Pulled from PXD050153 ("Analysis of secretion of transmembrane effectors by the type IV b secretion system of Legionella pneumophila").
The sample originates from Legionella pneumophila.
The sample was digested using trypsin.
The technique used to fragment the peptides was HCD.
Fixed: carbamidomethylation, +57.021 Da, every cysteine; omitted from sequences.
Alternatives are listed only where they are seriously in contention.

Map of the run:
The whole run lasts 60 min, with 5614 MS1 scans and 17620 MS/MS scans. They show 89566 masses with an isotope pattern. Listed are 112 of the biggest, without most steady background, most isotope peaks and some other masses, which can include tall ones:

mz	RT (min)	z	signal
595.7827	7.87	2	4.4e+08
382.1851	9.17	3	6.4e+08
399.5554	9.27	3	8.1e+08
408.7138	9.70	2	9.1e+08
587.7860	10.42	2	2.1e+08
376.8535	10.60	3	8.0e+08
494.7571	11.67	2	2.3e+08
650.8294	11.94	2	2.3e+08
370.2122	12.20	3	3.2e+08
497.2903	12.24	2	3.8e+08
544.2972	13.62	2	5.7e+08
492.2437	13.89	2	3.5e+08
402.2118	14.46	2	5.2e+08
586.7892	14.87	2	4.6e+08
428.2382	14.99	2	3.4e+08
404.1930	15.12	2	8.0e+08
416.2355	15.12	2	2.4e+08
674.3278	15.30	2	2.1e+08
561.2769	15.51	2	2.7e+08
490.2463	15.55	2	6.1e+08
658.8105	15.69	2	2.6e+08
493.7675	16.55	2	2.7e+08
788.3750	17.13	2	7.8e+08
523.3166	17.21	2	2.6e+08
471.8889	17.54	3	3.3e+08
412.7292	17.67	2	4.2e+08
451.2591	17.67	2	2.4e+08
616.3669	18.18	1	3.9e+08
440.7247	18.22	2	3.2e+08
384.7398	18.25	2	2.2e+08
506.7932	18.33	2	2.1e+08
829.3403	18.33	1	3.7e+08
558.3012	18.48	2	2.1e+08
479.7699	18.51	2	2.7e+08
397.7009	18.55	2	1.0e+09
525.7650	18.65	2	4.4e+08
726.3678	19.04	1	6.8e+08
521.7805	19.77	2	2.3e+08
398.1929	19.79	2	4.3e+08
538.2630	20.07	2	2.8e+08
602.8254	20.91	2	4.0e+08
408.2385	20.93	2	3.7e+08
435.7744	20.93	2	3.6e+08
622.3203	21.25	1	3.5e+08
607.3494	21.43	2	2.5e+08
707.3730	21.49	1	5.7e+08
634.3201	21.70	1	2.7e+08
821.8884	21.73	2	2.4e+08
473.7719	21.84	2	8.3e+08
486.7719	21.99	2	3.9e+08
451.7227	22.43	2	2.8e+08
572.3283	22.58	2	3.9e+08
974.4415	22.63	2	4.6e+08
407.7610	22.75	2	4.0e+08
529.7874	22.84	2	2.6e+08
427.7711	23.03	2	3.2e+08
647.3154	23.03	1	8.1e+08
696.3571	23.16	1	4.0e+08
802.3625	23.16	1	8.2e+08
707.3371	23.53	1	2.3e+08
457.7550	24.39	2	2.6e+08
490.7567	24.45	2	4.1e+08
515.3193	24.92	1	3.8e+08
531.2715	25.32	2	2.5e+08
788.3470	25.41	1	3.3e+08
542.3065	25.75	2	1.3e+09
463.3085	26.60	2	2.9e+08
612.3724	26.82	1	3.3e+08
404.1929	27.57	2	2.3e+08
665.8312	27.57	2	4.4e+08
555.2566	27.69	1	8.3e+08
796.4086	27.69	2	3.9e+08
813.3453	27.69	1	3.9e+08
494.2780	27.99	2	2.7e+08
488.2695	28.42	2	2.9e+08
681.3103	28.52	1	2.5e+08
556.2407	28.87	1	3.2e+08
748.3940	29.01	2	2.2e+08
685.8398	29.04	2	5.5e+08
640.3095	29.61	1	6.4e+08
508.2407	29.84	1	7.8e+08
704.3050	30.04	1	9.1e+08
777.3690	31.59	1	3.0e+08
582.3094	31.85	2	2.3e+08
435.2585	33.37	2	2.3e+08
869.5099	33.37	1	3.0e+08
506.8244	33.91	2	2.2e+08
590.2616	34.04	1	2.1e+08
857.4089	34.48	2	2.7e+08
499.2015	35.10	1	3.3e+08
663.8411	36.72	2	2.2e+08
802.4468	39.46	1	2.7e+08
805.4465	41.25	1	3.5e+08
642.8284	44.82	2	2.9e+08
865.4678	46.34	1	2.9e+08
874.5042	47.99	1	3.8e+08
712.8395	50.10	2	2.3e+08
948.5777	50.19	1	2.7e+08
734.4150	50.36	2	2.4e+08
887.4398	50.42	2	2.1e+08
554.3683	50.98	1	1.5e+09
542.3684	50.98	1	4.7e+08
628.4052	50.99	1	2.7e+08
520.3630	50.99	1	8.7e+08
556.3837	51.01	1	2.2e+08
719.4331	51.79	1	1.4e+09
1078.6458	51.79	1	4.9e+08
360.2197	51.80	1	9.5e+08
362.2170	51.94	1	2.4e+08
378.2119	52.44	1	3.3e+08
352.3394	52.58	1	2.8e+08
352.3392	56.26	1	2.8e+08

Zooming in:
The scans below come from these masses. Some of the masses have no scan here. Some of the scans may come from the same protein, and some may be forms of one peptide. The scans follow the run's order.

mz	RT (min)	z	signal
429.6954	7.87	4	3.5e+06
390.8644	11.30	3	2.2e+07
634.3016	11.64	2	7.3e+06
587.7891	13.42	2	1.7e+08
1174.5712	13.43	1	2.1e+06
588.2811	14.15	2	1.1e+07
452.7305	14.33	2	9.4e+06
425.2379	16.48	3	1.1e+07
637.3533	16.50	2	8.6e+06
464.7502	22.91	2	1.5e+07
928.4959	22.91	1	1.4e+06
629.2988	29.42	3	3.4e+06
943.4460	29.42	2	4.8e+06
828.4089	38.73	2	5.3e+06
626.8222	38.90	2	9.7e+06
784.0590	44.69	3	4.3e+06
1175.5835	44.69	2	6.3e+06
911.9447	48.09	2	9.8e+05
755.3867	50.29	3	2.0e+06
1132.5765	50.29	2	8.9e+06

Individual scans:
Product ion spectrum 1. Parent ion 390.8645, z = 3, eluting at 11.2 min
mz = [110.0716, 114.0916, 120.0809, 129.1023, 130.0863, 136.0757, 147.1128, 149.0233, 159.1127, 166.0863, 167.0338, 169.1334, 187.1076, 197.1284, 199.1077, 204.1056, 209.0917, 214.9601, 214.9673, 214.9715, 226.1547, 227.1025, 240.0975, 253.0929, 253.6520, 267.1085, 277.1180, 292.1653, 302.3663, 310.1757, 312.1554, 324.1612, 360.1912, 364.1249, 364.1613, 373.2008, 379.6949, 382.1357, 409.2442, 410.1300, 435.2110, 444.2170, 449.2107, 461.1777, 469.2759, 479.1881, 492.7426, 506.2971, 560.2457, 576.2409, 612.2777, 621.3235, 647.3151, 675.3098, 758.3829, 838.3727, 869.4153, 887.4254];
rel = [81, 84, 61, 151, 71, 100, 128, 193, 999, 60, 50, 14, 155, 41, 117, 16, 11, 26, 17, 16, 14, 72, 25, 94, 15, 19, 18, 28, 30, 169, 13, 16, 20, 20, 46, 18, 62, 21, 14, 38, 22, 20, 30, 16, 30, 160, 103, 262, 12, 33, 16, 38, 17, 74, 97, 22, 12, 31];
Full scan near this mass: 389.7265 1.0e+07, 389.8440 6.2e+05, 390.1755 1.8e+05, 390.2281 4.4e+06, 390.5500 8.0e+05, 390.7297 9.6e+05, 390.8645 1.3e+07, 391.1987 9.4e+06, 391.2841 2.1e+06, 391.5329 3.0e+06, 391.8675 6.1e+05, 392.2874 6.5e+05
Sequence: SVPEHDPVYK
Reliability: very high
Other possibilities: none
Source protein: ATP-dependent zinc metalloprotease FtsH (ftsH, A0AAN5T7W4)
Assigned peaks: 159.1127 is a2, 506.2971 is y4, 310.1757 is y2, 479.1881 is int(PEHD), 187.1076 is b2, 129.1023 is y1-H2O, 147.1128 is y1, 199.1077 is int(PE-CO), 492.7426 is y8^2+, 136.0757 is Y immonium, 758.3829 is y6, 253.0929 is int(HD), 110.0716 is H immonium, 675.3098 is int(PEHDPV), 227.1025 is int(PE), 130.0863 is y1-NH3, 379.6949 is y6^2+, 364.1613 is int(PEH), 197.1284 is int(VP), 621.3235 is y5, 576.2409 is int(PEHDP), 887.4254 is y7, 449.2107 is int(HDPV), 292.1653 is y2-H2O, 435.2110 is y7-H2O^2+, 382.1357 is int(EHD), 364.1249 is int(EHD-H2O), 360.1912 is int(PVY), 444.2170 is y7^2+, 267.1085 is int(EH), 253.6520 is y4^2+, 409.2442 is y3, 169.1334 is int(VP-CO), 312.1554 is int(DPV), 869.4153 is y7-H2O, 209.0917 is int(PE-H2O)

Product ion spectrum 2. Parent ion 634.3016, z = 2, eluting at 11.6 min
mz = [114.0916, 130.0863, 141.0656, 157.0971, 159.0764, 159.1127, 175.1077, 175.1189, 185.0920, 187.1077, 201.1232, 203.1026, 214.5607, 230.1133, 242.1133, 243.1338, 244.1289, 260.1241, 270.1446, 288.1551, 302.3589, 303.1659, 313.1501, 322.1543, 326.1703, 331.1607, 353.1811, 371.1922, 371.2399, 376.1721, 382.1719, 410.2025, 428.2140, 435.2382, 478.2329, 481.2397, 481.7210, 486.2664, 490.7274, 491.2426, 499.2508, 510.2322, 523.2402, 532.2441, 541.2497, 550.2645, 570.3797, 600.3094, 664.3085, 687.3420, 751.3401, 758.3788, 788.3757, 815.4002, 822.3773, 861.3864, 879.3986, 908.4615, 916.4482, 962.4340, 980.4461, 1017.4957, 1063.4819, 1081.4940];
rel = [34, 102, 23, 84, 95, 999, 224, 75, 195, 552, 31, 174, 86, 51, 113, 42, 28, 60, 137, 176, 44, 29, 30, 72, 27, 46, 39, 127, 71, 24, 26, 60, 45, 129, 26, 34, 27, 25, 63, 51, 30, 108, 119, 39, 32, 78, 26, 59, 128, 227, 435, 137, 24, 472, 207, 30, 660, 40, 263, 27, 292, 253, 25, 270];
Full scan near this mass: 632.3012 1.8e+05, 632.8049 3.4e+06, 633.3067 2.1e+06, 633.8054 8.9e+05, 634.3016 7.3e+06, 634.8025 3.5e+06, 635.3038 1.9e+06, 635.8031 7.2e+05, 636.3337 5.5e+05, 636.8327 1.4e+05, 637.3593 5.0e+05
Sequence: SVTTGASNDIM(ox)R
Reliability: very high
Other possibilities: none
Source protein: ATP-dependent zinc metalloprotease FtsH (ftsH, A0AAN5T7W4)
Assigned peaks: 159.1127 is a2, 879.3986 is y8, 187.1077 is b2, 815.4002 is y8-CH4SO, 751.3401 is y6, 980.4461 is y9, 1081.4940 is y10, 916.4482 is y9-CH4SO, 1017.4957 is y10-CH4SO, 687.3420 is y6-CH4SO, 175.1077 is int(TT-CO), 822.3773 is y7, 185.0920 is int(TT-H2O), 288.1551 is b3, 203.1026 is int(TT), 758.3788 is y7-CH4SO, 270.1446 is b3-H2O, 435.2382 is y3, 664.3085 is y5, 371.1922 is b4-H2O, 242.1133 is int(TTG-H2O), 159.0764 is int(TG), 550.2645 is y4, 175.1189 is y1, 322.1543 is y2, 371.2399 is y3-CH4SO, 490.7274 is y9^2+, 260.1241 is int(TTG), 600.3094 is y5-CH4SO, 230.1133 is int(TGA), 331.1607 is int(TTGA), 428.2140 is b5-H2O, 532.2441 is y10-H2O^2+, 541.2497 is y10^2+, 201.1232 is int(VT), 499.2508 is b6-H2O, 861.3864 is y8-H2O, 481.7210 is y9-H2O^2+, 962.4340 is y9-H2O, 486.2664 is y4-CH4SO, 1063.4819 is y10-H2O, 376.1721 is y6^2+, 141.0656 is int(TG-H2O)

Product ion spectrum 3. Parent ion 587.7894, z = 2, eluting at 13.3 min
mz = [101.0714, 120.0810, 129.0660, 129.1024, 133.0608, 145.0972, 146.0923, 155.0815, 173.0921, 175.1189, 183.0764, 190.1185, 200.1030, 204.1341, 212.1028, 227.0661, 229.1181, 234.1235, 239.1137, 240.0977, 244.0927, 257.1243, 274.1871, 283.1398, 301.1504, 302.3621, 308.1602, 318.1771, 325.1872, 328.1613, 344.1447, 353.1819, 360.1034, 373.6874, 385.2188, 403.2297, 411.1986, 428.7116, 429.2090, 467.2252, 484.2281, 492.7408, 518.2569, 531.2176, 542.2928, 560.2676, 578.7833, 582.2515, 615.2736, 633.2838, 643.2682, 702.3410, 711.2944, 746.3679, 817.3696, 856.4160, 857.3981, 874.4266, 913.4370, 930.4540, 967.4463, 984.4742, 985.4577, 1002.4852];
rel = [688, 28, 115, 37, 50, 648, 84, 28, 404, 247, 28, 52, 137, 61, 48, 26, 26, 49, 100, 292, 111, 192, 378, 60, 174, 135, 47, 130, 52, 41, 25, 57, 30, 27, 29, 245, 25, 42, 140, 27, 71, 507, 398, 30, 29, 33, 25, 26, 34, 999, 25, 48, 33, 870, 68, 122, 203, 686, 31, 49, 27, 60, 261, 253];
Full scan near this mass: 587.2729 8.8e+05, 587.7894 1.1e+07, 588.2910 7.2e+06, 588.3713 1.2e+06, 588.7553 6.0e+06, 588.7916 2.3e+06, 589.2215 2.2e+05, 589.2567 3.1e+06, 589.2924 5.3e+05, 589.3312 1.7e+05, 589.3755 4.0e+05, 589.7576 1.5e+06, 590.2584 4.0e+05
Sequence: TAQQIDDEVR
Reliability: very high
Other possibilities: none
Source protein: ATP-dependent zinc metalloprotease FtsH (ftsH, A0AAN5T7W4)
Assigned peaks: 633.2838 is y5, 746.3679 is y6, 101.0714 is Q immonium, 874.4266 is y7, 145.0972 is a2, 492.7408 is y8-H2O^2+, 173.0921 is b2, 518.2569 is y4, 274.1871 is y2, 985.4577 is y8-NH3, 1002.4852 is y8, 175.1189 is y1, 403.2297 is y3, 857.3981 is y7-NH3, 257.1243 is int(QQ), 301.1504 is b3, 429.2090 is b4, 200.1030 is int(AQ), 856.4160 is y7-H2O, 984.4742 is y8-H2O, 283.1398 is b3-H2O, 428.7116 is y7-H2O^2+, 328.1613 is int(AQQ), 615.2736 is y5-H2O, 360.1034 is int(DDE), 385.2188 is y3-H2O, 542.2928 is b5, 155.0815 is b2-H2O, 373.6874 is y6^2+, 229.1181 is int(ID), 344.1447 is int(IDD), 411.1986 is b4-H2O, 578.7833 is precursor-H2O^2+

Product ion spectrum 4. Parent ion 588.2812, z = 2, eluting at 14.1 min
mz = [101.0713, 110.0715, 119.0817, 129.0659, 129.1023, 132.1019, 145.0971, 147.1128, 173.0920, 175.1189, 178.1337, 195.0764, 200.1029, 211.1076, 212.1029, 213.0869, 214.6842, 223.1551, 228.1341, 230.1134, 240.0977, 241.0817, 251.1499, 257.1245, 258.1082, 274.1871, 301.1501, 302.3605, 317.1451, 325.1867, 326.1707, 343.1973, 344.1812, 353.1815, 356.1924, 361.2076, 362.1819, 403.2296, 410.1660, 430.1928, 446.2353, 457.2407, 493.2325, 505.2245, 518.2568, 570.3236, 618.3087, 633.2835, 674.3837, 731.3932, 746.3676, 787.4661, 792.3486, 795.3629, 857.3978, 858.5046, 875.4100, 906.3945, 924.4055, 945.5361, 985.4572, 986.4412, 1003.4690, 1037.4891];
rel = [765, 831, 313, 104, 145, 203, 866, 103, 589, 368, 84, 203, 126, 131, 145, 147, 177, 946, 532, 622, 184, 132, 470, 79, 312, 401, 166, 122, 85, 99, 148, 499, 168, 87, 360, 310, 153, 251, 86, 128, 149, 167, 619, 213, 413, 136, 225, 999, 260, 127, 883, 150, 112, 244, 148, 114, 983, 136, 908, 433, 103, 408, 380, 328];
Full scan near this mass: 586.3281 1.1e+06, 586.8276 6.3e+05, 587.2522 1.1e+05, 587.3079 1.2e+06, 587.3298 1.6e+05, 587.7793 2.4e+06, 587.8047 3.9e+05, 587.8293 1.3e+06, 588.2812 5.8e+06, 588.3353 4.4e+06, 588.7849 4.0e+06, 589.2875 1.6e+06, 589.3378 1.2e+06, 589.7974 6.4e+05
Against scan 3, this peptide measures about 0.98 Da heavier. Recurring here: that scan's b2, b3, y1, y2, y3, y4, y5 and y6. Shifted by that mass: that scan's b4 to 430.1928, y7 to 875.4100, y8 to 1003.4690.
Sequence: TAQQ(deam)IDDEVR
Reliability: very high
Other possibilities: none
Source protein: ATP-dependent zinc metalloprotease FtsH (ftsH, A0AAN5T7W4)
Assigned peaks: 633.2835 is y5, 875.4100 is y7, 746.3676 is y6, 145.0971 is a2, 101.0713 is Q immonium, 493.2325 is y8-H2O^2+, 173.0920 is b2, 518.2568 is y4, 986.4412 is y8-NH3, 274.1871 is y2, 1003.4690 is y8, 175.1189 is y1, 403.2296 is y3, 301.1501 is b3, 857.3978 is y7-H2O, 430.1928 is b4, 985.4572 is y8-H2O, 317.1451 is y5^2+

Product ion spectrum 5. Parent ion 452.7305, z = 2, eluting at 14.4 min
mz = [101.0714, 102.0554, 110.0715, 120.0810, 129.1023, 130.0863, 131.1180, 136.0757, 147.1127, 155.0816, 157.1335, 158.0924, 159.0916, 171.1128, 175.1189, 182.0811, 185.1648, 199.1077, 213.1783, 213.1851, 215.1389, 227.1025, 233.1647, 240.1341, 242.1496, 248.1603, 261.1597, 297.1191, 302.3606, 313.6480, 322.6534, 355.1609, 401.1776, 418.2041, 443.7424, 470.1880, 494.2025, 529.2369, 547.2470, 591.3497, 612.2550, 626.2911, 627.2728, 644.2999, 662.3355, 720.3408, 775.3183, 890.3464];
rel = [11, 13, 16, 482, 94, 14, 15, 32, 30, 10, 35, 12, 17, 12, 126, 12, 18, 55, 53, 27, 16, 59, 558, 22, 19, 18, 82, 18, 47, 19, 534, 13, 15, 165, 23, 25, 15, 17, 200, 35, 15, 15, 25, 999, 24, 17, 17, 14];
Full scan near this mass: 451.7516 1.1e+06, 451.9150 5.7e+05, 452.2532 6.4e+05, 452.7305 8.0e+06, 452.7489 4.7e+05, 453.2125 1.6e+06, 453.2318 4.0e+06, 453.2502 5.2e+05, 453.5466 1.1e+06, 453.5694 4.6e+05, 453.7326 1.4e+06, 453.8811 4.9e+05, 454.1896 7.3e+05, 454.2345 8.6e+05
Sequence: FLPEQDR
Reliability: high
Other possibilities: none
Source protein: ATP-dependent zinc metalloprotease FtsH (ftsH, A0AAN5T7W4)
Assigned peaks: 644.2999 is y5, 233.1647 is a2, 322.6534 is y5^2+, 120.0810 is F immonium, 547.2470 is y4, 418.2041 is y3, 175.1189 is y1, 261.1597 is b2, 227.1025 is int(PE), 199.1077 is int(PE-CO), 470.1880 is int(PEQD), 627.2728 is y5-NH3, 313.6480 is y5-H2O^2+, 529.2369 is y4-H2O, 626.2911 is y5-H2O, 401.1776 is y3-NH3, 102.0554 is E immonium, 355.1609 is int(PEQ), 158.0924 is y1-NH3, 101.0714 is Q immonium

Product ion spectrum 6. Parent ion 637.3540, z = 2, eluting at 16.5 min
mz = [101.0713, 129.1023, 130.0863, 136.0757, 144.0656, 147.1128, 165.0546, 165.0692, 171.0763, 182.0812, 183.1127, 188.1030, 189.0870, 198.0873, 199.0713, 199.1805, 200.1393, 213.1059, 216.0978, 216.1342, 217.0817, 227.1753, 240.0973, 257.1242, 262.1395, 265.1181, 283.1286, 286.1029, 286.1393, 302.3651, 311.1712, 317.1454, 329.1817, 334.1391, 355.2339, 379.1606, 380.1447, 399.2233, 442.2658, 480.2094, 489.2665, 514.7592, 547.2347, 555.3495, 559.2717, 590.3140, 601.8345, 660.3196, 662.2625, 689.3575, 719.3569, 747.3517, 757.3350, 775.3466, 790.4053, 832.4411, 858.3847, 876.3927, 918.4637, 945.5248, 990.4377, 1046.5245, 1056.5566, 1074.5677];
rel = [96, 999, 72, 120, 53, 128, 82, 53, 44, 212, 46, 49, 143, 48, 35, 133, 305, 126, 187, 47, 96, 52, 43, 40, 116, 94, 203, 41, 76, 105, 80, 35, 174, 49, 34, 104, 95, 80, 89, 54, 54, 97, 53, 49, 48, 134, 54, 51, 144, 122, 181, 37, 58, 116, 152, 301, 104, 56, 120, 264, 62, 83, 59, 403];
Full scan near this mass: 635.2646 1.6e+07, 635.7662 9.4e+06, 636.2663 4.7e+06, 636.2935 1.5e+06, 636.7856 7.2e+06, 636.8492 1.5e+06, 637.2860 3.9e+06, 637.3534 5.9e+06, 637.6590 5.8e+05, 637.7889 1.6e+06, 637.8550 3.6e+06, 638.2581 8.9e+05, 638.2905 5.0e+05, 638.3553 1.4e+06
Sequence: AKEILETNIDK
Reliability: very high
Other possibilities: none
Source protein: ATP-dependent zinc metalloprotease FtsH (ftsH, A0AAN5T7W4)
Assigned peaks: 129.1023 is y1-H2O, 1074.5677 is y9, 200.1393 is b2, 832.4411 is y7, 945.5248 is y8, 719.3569 is y6, 329.1817 is b3, 590.3140 is y5, 147.1128 is y1, 262.1395 is y2, 442.2658 is b4, 311.1712 is b3-H2O, 130.0863 is y1-NH3, 1056.5566 is y9-H2O, 601.8345 is y10^2+, 489.2665 is y4, 555.3495 is b5, 183.1127 is b2-NH3

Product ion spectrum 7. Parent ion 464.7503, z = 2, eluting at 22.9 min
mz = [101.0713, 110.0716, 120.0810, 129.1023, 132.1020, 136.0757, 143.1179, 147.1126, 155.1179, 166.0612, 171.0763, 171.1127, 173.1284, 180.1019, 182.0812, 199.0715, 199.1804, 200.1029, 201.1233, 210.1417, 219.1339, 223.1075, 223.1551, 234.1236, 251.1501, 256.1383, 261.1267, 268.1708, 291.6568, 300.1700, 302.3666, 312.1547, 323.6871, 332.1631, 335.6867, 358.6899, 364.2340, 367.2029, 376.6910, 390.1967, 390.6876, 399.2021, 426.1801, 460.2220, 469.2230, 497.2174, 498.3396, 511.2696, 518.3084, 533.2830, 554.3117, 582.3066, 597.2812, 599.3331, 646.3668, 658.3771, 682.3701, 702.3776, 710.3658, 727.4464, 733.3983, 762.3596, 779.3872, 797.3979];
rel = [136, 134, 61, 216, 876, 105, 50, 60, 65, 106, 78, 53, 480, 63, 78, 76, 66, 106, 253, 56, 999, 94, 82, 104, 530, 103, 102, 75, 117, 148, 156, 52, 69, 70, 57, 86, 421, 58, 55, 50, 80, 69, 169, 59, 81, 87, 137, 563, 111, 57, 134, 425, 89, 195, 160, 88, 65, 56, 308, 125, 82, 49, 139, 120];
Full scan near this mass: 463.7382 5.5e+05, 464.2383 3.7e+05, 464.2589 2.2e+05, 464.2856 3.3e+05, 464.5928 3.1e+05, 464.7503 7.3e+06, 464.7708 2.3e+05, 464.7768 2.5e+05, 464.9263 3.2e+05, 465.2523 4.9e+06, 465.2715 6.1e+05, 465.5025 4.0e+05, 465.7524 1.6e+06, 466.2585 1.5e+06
Sequence: LHLM(ox)AQSL
Reliability: very high
Other possibilities: none
Source protein: ATP-dependent zinc metalloprotease FtsH (ftsH, A0AAN5T7W4)
Assigned peaks: 219.1339 is y2, 132.1020 is y1, 511.2696 is b4, 251.1501 is b2, 582.3066 is b5, 364.2340 is b3, 710.3658 is b6, 201.1233 is y2-H2O, 646.3668 is b6-CH4SO, 779.3872 is b7-H2O, 101.0713 is Q immonium, 110.0716 is H immonium, 554.3117 is a5, 797.3979 is b7, 291.6568 is b5^2+, 518.3084 is b5-CH4SO, 200.1029 is int(AQ), 256.1383 is b4^2+, 261.1267 is int(LM(ox)), 223.1551 is a2, 733.3983 is b7-CH4SO, 469.2230 is int(HLM(ox)A), 390.6876 is b7-NH3^2+, 332.1631 is int(LM(ox)A), 399.2021 is b7^2+, 682.3701 is a6, 460.2220 is int(LM(ox)AQ), 390.1967 is b7-H2O^2+

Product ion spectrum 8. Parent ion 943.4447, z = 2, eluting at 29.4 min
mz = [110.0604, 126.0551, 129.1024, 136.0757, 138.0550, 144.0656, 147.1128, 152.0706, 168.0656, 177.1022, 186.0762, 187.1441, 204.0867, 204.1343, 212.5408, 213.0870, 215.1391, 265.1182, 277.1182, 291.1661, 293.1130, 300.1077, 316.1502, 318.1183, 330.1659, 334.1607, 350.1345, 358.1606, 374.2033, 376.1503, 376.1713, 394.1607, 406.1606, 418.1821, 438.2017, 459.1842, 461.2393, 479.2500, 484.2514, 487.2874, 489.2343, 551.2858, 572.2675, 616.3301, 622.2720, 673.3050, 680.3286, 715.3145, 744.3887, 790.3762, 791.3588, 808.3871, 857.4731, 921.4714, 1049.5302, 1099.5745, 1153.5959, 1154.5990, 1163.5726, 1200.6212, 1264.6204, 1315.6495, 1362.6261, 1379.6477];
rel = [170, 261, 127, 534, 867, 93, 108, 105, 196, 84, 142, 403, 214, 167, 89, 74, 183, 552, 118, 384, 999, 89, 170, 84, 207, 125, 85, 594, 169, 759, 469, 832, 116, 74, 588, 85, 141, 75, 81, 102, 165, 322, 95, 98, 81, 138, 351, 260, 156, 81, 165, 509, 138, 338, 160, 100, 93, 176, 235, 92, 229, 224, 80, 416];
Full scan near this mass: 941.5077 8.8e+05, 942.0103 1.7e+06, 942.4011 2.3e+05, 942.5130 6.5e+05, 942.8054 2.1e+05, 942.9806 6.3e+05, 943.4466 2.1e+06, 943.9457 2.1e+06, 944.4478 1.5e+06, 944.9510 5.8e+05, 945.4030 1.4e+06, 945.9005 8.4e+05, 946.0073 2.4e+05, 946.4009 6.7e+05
Sequence: YETIDTNQIQEIM(ox)SGK
Reliability: very high
Other possibilities: none
Source protein: ATP-dependent zinc metalloprotease FtsH (ftsH, A0AAN5T7W4)
Assigned peaks: 293.1130 is b2, 394.1607 is b3, 376.1503 is b3-H2O, 438.2017 is y4, 265.1182 is a2, 136.0757 is Y immonium, 808.3871 is y7, 1379.6477 is y12, 187.1441 is int(TI-CO), 291.1661 is y3, 680.3286 is y6, 921.4714 is y8, 551.2858 is y5, 1163.5726 is y10, 1264.6204 is y11, 1315.6495 is y12-CH4SO, 330.1659 is int(TID), 215.1391 is int(TI), 374.2033 is y4-CH4SO, 204.1343 is y2, 791.3588 is y7-NH3, 489.2343 is b4-H2O, 1049.5302 is y9, 744.3887 is y7-CH4SO, 461.2393 is y8^2+, 857.4731 is y8-CH4SO, 129.1024 is y1-H2O, 147.1128 is y1, 487.2874 is y5-CH4SO, 1099.5745 is y10-CH4SO, 616.3301 is y6-CH4SO, 1200.6212 is y11-CH4SO, 459.1842 is int(DTNQ), 484.2514 is int(NQIQ), 790.3762 is y7-H2O, 622.2720 is b5, 1362.6261 is y12-NH3

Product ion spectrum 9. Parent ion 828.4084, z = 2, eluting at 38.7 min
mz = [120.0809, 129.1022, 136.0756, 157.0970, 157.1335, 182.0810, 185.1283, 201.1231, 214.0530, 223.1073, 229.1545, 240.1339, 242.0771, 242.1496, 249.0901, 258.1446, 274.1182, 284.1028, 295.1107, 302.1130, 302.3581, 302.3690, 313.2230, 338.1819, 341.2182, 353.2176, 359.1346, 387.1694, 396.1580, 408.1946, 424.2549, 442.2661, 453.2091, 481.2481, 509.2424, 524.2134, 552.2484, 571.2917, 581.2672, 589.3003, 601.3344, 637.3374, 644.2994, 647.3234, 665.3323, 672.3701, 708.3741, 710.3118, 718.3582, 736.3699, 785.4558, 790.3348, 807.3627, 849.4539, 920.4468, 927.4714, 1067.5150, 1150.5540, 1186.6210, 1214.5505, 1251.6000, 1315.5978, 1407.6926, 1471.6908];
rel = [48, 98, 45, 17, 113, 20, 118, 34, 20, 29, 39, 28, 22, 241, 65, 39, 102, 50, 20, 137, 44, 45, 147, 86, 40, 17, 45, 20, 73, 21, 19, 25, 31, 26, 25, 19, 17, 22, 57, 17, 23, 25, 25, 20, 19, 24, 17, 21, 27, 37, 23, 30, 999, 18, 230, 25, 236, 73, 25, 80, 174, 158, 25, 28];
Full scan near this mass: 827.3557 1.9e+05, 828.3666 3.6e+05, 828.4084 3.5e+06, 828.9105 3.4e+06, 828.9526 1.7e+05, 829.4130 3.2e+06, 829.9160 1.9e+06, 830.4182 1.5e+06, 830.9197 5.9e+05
Sequence: ALGVTM(ox)FLPEQDRY
Reliability: very high
Other possibilities: none
Source protein: ATP-dependent zinc metalloprotease FtsH (ftsH, A0AAN5T7W4)
Assigned peaks: 807.3627 is y6, 242.1496 is b3, 1067.5150 is y8, 920.4468 is y7, 1251.6000 is y10-CH4SO, 1315.5978 is y10, 313.2230 is a4, 185.1283 is b2, 157.1335 is a2, 129.1022 is int(GV-CO), 338.1819 is y2, 1214.5505 is y9, 1150.5540 is y9-CH4SO, 396.1580 is int(TM(ox)F), 249.0901 is int(TM(ox)), 581.2672 is y4, 120.0809 is F immonium, 136.0756 is Y immonium, 341.2182 is b4, 258.1446 is int(GVT), 736.3699 is b7, 201.1231 is int(VT), 453.2091 is y3, 790.3348 is y6-NH3, 240.1339 is int(GVT-H2O), 1471.6908 is y12, 718.3582 is b7-H2O, 442.2661 is b5, 1407.6926 is y12-CH4SO, 509.2424 is int(TM(ox)FL), 672.3701 is b7-CH4SO, 785.4558 is b8-CH4SO, 571.2917 is b6-H2O, 408.1946 is int(M(ox)FL), 710.3118 is y5, 295.1107 is int(M(ox)F), 182.0810 is y1, 424.2549 is b5-H2O, 849.4539 is b8, 157.0970 is int(GV), 589.3003 is b6, 708.3741 is a7

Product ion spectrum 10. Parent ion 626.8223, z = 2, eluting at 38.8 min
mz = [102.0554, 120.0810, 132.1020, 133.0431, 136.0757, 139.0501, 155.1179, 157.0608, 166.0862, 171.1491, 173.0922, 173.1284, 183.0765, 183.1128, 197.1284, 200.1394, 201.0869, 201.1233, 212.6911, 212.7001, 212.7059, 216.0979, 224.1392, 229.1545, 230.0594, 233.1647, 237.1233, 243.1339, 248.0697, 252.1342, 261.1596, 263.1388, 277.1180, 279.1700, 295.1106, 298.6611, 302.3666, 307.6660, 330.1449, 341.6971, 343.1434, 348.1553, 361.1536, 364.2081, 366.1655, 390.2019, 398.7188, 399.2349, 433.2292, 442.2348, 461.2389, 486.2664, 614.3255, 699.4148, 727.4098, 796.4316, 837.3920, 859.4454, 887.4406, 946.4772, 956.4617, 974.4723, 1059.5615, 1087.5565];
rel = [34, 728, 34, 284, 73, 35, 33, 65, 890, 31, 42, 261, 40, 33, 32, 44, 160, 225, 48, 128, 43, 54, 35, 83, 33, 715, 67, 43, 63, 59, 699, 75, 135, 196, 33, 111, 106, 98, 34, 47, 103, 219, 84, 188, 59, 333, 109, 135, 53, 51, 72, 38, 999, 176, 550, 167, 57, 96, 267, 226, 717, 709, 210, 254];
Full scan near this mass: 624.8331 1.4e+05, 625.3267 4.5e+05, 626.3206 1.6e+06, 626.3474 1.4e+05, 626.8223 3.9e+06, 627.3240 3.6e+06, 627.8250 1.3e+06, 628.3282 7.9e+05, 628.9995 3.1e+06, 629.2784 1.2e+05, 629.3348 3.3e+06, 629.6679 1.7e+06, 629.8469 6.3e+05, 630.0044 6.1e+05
Sequence: RLESQLCSLF
Reliability: very high
Other possibilities: none
Source protein: ATP-dependent zinc metalloprotease FtsH (ftsH, A0AAN5T7W4)
Assigned peaks: 614.3255 is b5, 166.0862 is y1, 120.0810 is F immonium, 956.4617 is b8-H2O, 974.4723 is b8, 261.1596 is y2-H2O, 727.4098 is b6, 133.0431 is C(cam) immonium, 887.4406 is b7, 173.1284 is int(SL-CO), 1087.5565 is b9, 946.4772 is a8, 201.1233 is int(SL), 1059.5615 is a9, 279.1700 is y2, 364.2081 is b6^2+, 699.4148 is a6, 399.2349 is b3, 298.6611 is b5-H2O^2+, 343.1434 is int(LCS-H2O), 307.6660 is b5^2+, 859.4454 is a7, 361.1536 is int(LCS), 248.0697 is int(CS), 216.0979 is int(SQ), 243.1339 is int(LE), 486.2664 is b4, 102.0554 is E immonium, 183.1128 is int(SL-H2O), 230.0594 is int(CS-H2O)

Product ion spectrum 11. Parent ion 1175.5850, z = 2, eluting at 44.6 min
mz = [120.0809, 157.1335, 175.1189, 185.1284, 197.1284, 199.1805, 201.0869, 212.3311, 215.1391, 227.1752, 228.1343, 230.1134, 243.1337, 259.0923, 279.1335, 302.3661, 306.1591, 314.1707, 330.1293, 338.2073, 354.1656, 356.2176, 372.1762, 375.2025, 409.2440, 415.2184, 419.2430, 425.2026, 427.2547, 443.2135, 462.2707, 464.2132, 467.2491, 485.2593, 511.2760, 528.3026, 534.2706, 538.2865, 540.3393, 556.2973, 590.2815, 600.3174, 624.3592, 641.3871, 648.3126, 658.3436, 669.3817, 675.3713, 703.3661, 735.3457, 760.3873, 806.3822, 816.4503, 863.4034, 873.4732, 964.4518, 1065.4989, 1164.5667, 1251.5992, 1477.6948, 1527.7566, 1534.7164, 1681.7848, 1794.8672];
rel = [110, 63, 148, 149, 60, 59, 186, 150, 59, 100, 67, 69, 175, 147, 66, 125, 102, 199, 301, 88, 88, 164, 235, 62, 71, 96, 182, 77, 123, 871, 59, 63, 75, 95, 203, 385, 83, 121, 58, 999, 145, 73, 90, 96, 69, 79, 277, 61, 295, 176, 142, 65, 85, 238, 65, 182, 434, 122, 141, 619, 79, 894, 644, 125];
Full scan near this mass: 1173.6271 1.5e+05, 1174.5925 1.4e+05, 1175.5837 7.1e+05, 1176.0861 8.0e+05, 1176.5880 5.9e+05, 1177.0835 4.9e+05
Sequence: IAEELIFGPESVTTGASNDIMR
Reliability: very high
Other possibilities: none
Source protein: ATP-dependent zinc metalloprotease FtsH (ftsH, A0AAN5T7W4)
Assigned peaks: 556.2973 is b5, 1534.7164 is y15, 443.2135 is b4, 1681.7848 is y16, 1477.6948 is y14, 1065.4989 is y10, 528.3026 is a5, 330.1293 is int(AEE), 669.3817 is b6, 863.4034 is y8, 372.1762 is int(EEL), 314.1707 is b3, 201.0869 is int(AE), 964.4518 is y9, 419.2430 is y3, 735.3457 is y6, 243.1337 is int(EL), 356.2176 is int(ELI), 185.1284 is b2, 175.1189 is y1, 259.0923 is int(EE), 1251.5992 is y12, 1794.8672 is y17, 1164.5667 is y11, 538.2865 is b5-H2O, 120.0809 is F immonium, 306.1591 is y2, 227.1752 is int(LI), 415.2184 is a4, 641.3871 is a6, 485.2593 is int(EELI), 354.1656 is int(EEL-H2O), 338.2073 is int(ELI-H2O), 816.4503 is b7, 534.2706 is y4, 425.2026 is b4-H2O, 648.3126 is y5, 230.1134 is int(TGA), 873.4732 is b8, 806.3822 is y7, 157.1335 is a2, 199.1805 is int(LI-CO), 215.1391 is int(EL-CO)

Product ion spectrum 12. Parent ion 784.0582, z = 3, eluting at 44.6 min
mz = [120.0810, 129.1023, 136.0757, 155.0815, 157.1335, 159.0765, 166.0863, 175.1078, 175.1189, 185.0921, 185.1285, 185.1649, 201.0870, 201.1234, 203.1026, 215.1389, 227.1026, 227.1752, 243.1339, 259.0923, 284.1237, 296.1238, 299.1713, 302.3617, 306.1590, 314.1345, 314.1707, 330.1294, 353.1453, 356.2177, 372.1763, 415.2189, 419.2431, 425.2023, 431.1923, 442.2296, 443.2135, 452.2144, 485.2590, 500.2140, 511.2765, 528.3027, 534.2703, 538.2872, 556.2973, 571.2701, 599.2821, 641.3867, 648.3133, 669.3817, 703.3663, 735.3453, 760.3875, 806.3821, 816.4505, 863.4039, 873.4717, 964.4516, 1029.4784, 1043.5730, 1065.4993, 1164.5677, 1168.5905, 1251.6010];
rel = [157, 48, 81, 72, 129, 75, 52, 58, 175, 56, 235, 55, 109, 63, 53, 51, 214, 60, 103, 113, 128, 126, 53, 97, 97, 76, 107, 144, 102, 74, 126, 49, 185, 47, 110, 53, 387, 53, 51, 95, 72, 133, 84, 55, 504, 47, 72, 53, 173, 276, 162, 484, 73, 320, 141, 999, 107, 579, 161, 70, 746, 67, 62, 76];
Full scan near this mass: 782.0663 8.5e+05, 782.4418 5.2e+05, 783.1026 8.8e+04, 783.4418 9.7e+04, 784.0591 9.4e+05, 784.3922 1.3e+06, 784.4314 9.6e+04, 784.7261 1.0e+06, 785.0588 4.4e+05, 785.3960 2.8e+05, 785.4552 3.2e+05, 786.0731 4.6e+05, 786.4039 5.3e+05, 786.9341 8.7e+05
The same neutral mass as scan 11, in a different charge state and at about the same time. The peaks in common include that scan's y5, y6, y7, y8, y9, y10, y11 and y12.
Sequence: IAEELIFGPESVTTGASNDIMR
Reliability: very high
Other possibilities: none
Source protein: ATP-dependent zinc metalloprotease FtsH (ftsH, A0AAN5T7W4)
Assigned peaks: 863.4039 is y8, 1065.4993 is y10, 964.4516 is y9, 556.2973 is b5, 735.3453 is y6, 443.2135 is b4, 806.3821 is y7, 669.3817 is b6, 185.1285 is b2, 227.1026 is int(PE), 419.2431 is y3, 175.1189 is y1, 648.3133 is y5, 120.0810 is F immonium, 330.1294 is int(AEE), 816.4505 is b7, 528.3027 is a5, 157.1335 is a2, 284.1237 is int(GPE), 372.1763 is int(EEL), 296.1238 is int(PES-H2O), 259.0923 is int(EE), 431.1923 is int(FGPE), 201.0870 is int(AE), 314.1707 is b3, 873.4717 is b8, 243.1339 is int(EL), 306.1590 is y2, 534.2703 is y4, 314.1345 is int(PES), 1251.6010 is y12, 159.0765 is int(TG), 356.2177 is int(ELI), 155.0815 is int(GP), 1164.5677 is y11, 201.1234 is int(VT), 1168.5905 is b11-H2O, 227.1752 is int(LI), 175.1078 is int(TT-CO), 185.0921 is int(TT-H2O), 538.2872 is b5-H2O, 203.1026 is int(TT), 641.3867 is a6, 485.2590 is int(EELI), 215.1389 is int(EL-CO), 415.2189 is a4, 425.2023 is b4-H2O

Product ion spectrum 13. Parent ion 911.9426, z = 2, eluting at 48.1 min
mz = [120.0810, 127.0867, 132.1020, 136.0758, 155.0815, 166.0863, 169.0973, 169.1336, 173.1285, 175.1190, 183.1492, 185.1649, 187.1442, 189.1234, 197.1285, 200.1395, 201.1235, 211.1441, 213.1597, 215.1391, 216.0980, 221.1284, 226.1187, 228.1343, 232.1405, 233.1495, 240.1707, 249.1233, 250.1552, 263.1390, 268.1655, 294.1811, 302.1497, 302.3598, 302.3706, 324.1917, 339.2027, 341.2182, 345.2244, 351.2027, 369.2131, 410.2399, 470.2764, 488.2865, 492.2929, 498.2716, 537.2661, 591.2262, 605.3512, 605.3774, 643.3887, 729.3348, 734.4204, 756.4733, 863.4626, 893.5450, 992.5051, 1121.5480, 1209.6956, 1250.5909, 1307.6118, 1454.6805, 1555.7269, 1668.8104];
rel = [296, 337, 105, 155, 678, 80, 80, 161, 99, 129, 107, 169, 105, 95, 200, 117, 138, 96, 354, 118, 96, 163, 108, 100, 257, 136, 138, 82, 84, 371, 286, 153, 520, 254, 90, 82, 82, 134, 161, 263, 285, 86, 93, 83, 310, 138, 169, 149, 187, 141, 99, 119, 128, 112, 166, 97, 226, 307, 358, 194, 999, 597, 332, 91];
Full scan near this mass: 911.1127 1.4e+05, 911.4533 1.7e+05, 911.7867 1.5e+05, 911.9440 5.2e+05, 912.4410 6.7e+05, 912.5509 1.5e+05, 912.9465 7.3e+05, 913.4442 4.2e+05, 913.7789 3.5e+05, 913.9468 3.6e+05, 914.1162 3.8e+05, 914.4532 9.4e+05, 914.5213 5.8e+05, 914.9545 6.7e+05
Sequence: GPLTFGEEEEEIFLGR
Reliability: high
Other possibilities: none
Source protein: ATP-dependent zinc metalloprotease FtsH (ftsH, A0AAN5T7W4)
Assigned peaks: 1307.6118 is y11, 155.0815 is b2, 1454.6805 is y12, 127.0867 is a2, 1555.7269 is y13, 492.2929 is y4, 1121.5480 is y9, 120.0810 is F immonium, 268.1655 is b3, 369.2131 is b4, 351.2027 is b4-H2O, 232.1405 is y2, 992.5051 is y8, 197.1285 is int(LT-H2O), 1250.5909 is y10, 863.4626 is y7, 221.1284 is int(TF-CO), 345.2244 is y3, 605.3774 is y5, 240.1707 is a3, 498.2716 is b5-H2O, 341.2182 is a4, 175.1190 is y1, 734.4204 is y6, 215.1391 is int(LT), 183.1492 is int(PL-CO), 187.1442 is int(LT-CO), 211.1441 is int(PL), 1668.8104 is y14, 250.1552 is b3-H2O, 249.1233 is int(TF)

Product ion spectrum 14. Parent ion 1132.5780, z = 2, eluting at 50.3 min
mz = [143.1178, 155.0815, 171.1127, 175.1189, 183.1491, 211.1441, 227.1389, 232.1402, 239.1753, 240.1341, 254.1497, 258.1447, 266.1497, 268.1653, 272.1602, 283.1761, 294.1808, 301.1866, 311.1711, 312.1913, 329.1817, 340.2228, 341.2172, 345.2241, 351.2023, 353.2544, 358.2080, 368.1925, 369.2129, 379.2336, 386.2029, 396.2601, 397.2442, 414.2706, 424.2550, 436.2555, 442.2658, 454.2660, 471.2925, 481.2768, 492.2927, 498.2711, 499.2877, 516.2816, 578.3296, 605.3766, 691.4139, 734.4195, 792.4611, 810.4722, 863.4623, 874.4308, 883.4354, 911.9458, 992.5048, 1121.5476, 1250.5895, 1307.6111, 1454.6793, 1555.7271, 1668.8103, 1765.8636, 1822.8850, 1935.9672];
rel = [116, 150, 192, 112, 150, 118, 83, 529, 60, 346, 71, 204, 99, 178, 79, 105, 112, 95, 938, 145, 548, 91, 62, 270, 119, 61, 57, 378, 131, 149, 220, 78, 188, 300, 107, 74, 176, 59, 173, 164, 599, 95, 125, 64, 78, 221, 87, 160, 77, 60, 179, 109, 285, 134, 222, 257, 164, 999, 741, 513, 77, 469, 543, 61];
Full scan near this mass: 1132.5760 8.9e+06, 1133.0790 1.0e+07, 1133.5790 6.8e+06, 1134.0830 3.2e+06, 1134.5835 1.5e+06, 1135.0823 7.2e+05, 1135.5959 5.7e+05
Compared with scan 13, this peptide measures about 441.27 Da heavier. The peaks in common include scan 13's y7, y8, y9, y10, y11, y12, y13 and y14. Moved by the same mass: scan 13's b4 to 810.4722 (b9 here).
Sequence: GLSALGPLTFGEEEEEIFLGR
Reliability: very high
Other possibilities: none
Source protein: ATP-dependent zinc metalloprotease FtsH (ftsH, A0AAN5T7W4)
Assigned peaks: 1307.6111 is y11, 311.1711 is b4-H2O, 1454.6793 is y12, 492.2927 is y4, 329.1817 is b4, 1822.8850 is y16, 232.1402 is y2, 1555.7271 is y13, 1765.8636 is y15, 240.1341 is b3-H2O, 414.2706 is a5, 883.4354 is y15^2+, 345.2241 is y3, 1121.5476 is y9, 992.5048 is y8, 605.3766 is y5, 258.1447 is b3, 171.1127 is b2, 863.4623 is y7, 268.1653 is int(LGP), 442.2658 is b5, 471.2925 is a6, 1250.5895 is y10, 481.2768 is b6-H2O, 734.4195 is y6, 155.0815 is int(GP), 183.1491 is int(PL-CO), 312.1913 is int(PLT), 911.9458 is y16^2+, 369.2129 is int(GPLT), 499.2877 is b6, 211.1441 is int(PL), 143.1178 is a2, 294.1808 is int(PLT-H2O), 175.1189 is y1, 874.4308 is y15-H2O^2+, 424.2550 is b5-H2O, 301.1866 is a4, 691.4139 is b8-H2O, 272.1602 is int(LSA), 578.3296 is b7-H2O, 792.4611 is b9-H2O, 1668.8103 is y14, 254.1497 is int(LSA-H2O), 516.2816 is int(PLTFG), 1935.9672 is y17, 810.4722 is b9

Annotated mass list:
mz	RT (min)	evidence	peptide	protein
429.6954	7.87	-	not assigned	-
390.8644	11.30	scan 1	SVPEHDPVYK	ftsH
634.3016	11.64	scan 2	SVTTGASNDIM(ox)R	ftsH
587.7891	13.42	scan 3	TAQQIDDEVR	ftsH
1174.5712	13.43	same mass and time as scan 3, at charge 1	TAQQIDDEVR	ftsH
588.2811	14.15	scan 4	TAQQ(deam)IDDEVR	ftsH
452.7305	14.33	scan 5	FLPEQDR	ftsH
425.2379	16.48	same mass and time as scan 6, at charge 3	AKEILETNIDK	ftsH
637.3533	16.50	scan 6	AKEILETNIDK	ftsH
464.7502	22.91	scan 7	LHLM(ox)AQSL	ftsH
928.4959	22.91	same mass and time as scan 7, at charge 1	LHLM(ox)AQSL	ftsH
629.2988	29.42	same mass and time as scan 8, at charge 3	YETIDTNQIQEIM(ox)SGK	ftsH
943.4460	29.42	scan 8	YETIDTNQIQEIM(ox)SGK	ftsH
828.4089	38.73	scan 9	ALGVTM(ox)FLPEQDRY	ftsH
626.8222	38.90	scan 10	RLESQLCSLF	ftsH
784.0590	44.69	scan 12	IAEELIFGPESVTTGASNDIMR	ftsH
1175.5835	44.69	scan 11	IAEELIFGPESVTTGASNDIMR	ftsH
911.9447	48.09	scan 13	GPLTFGEEEEEIFLGR	ftsH
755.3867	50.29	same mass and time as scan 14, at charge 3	GLSALGPLTFGEEEEEIFLGR	ftsH
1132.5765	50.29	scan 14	GLSALGPLTFGEEEEEIFLGR	ftsH

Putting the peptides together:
- Scans 1, 2, 3, 4, 5, 6, 7, 8, 9, 10, 11, 12, 13 and 14: 12 peptides of ATP-dependent zinc metalloprotease FtsH (ftsH, A0AAN5T7W4). These scans cover residues 428-437, 446-459, 465-474, 478-499, 512-532, 544-553, 563-581 and 584-599 of its 639 residues.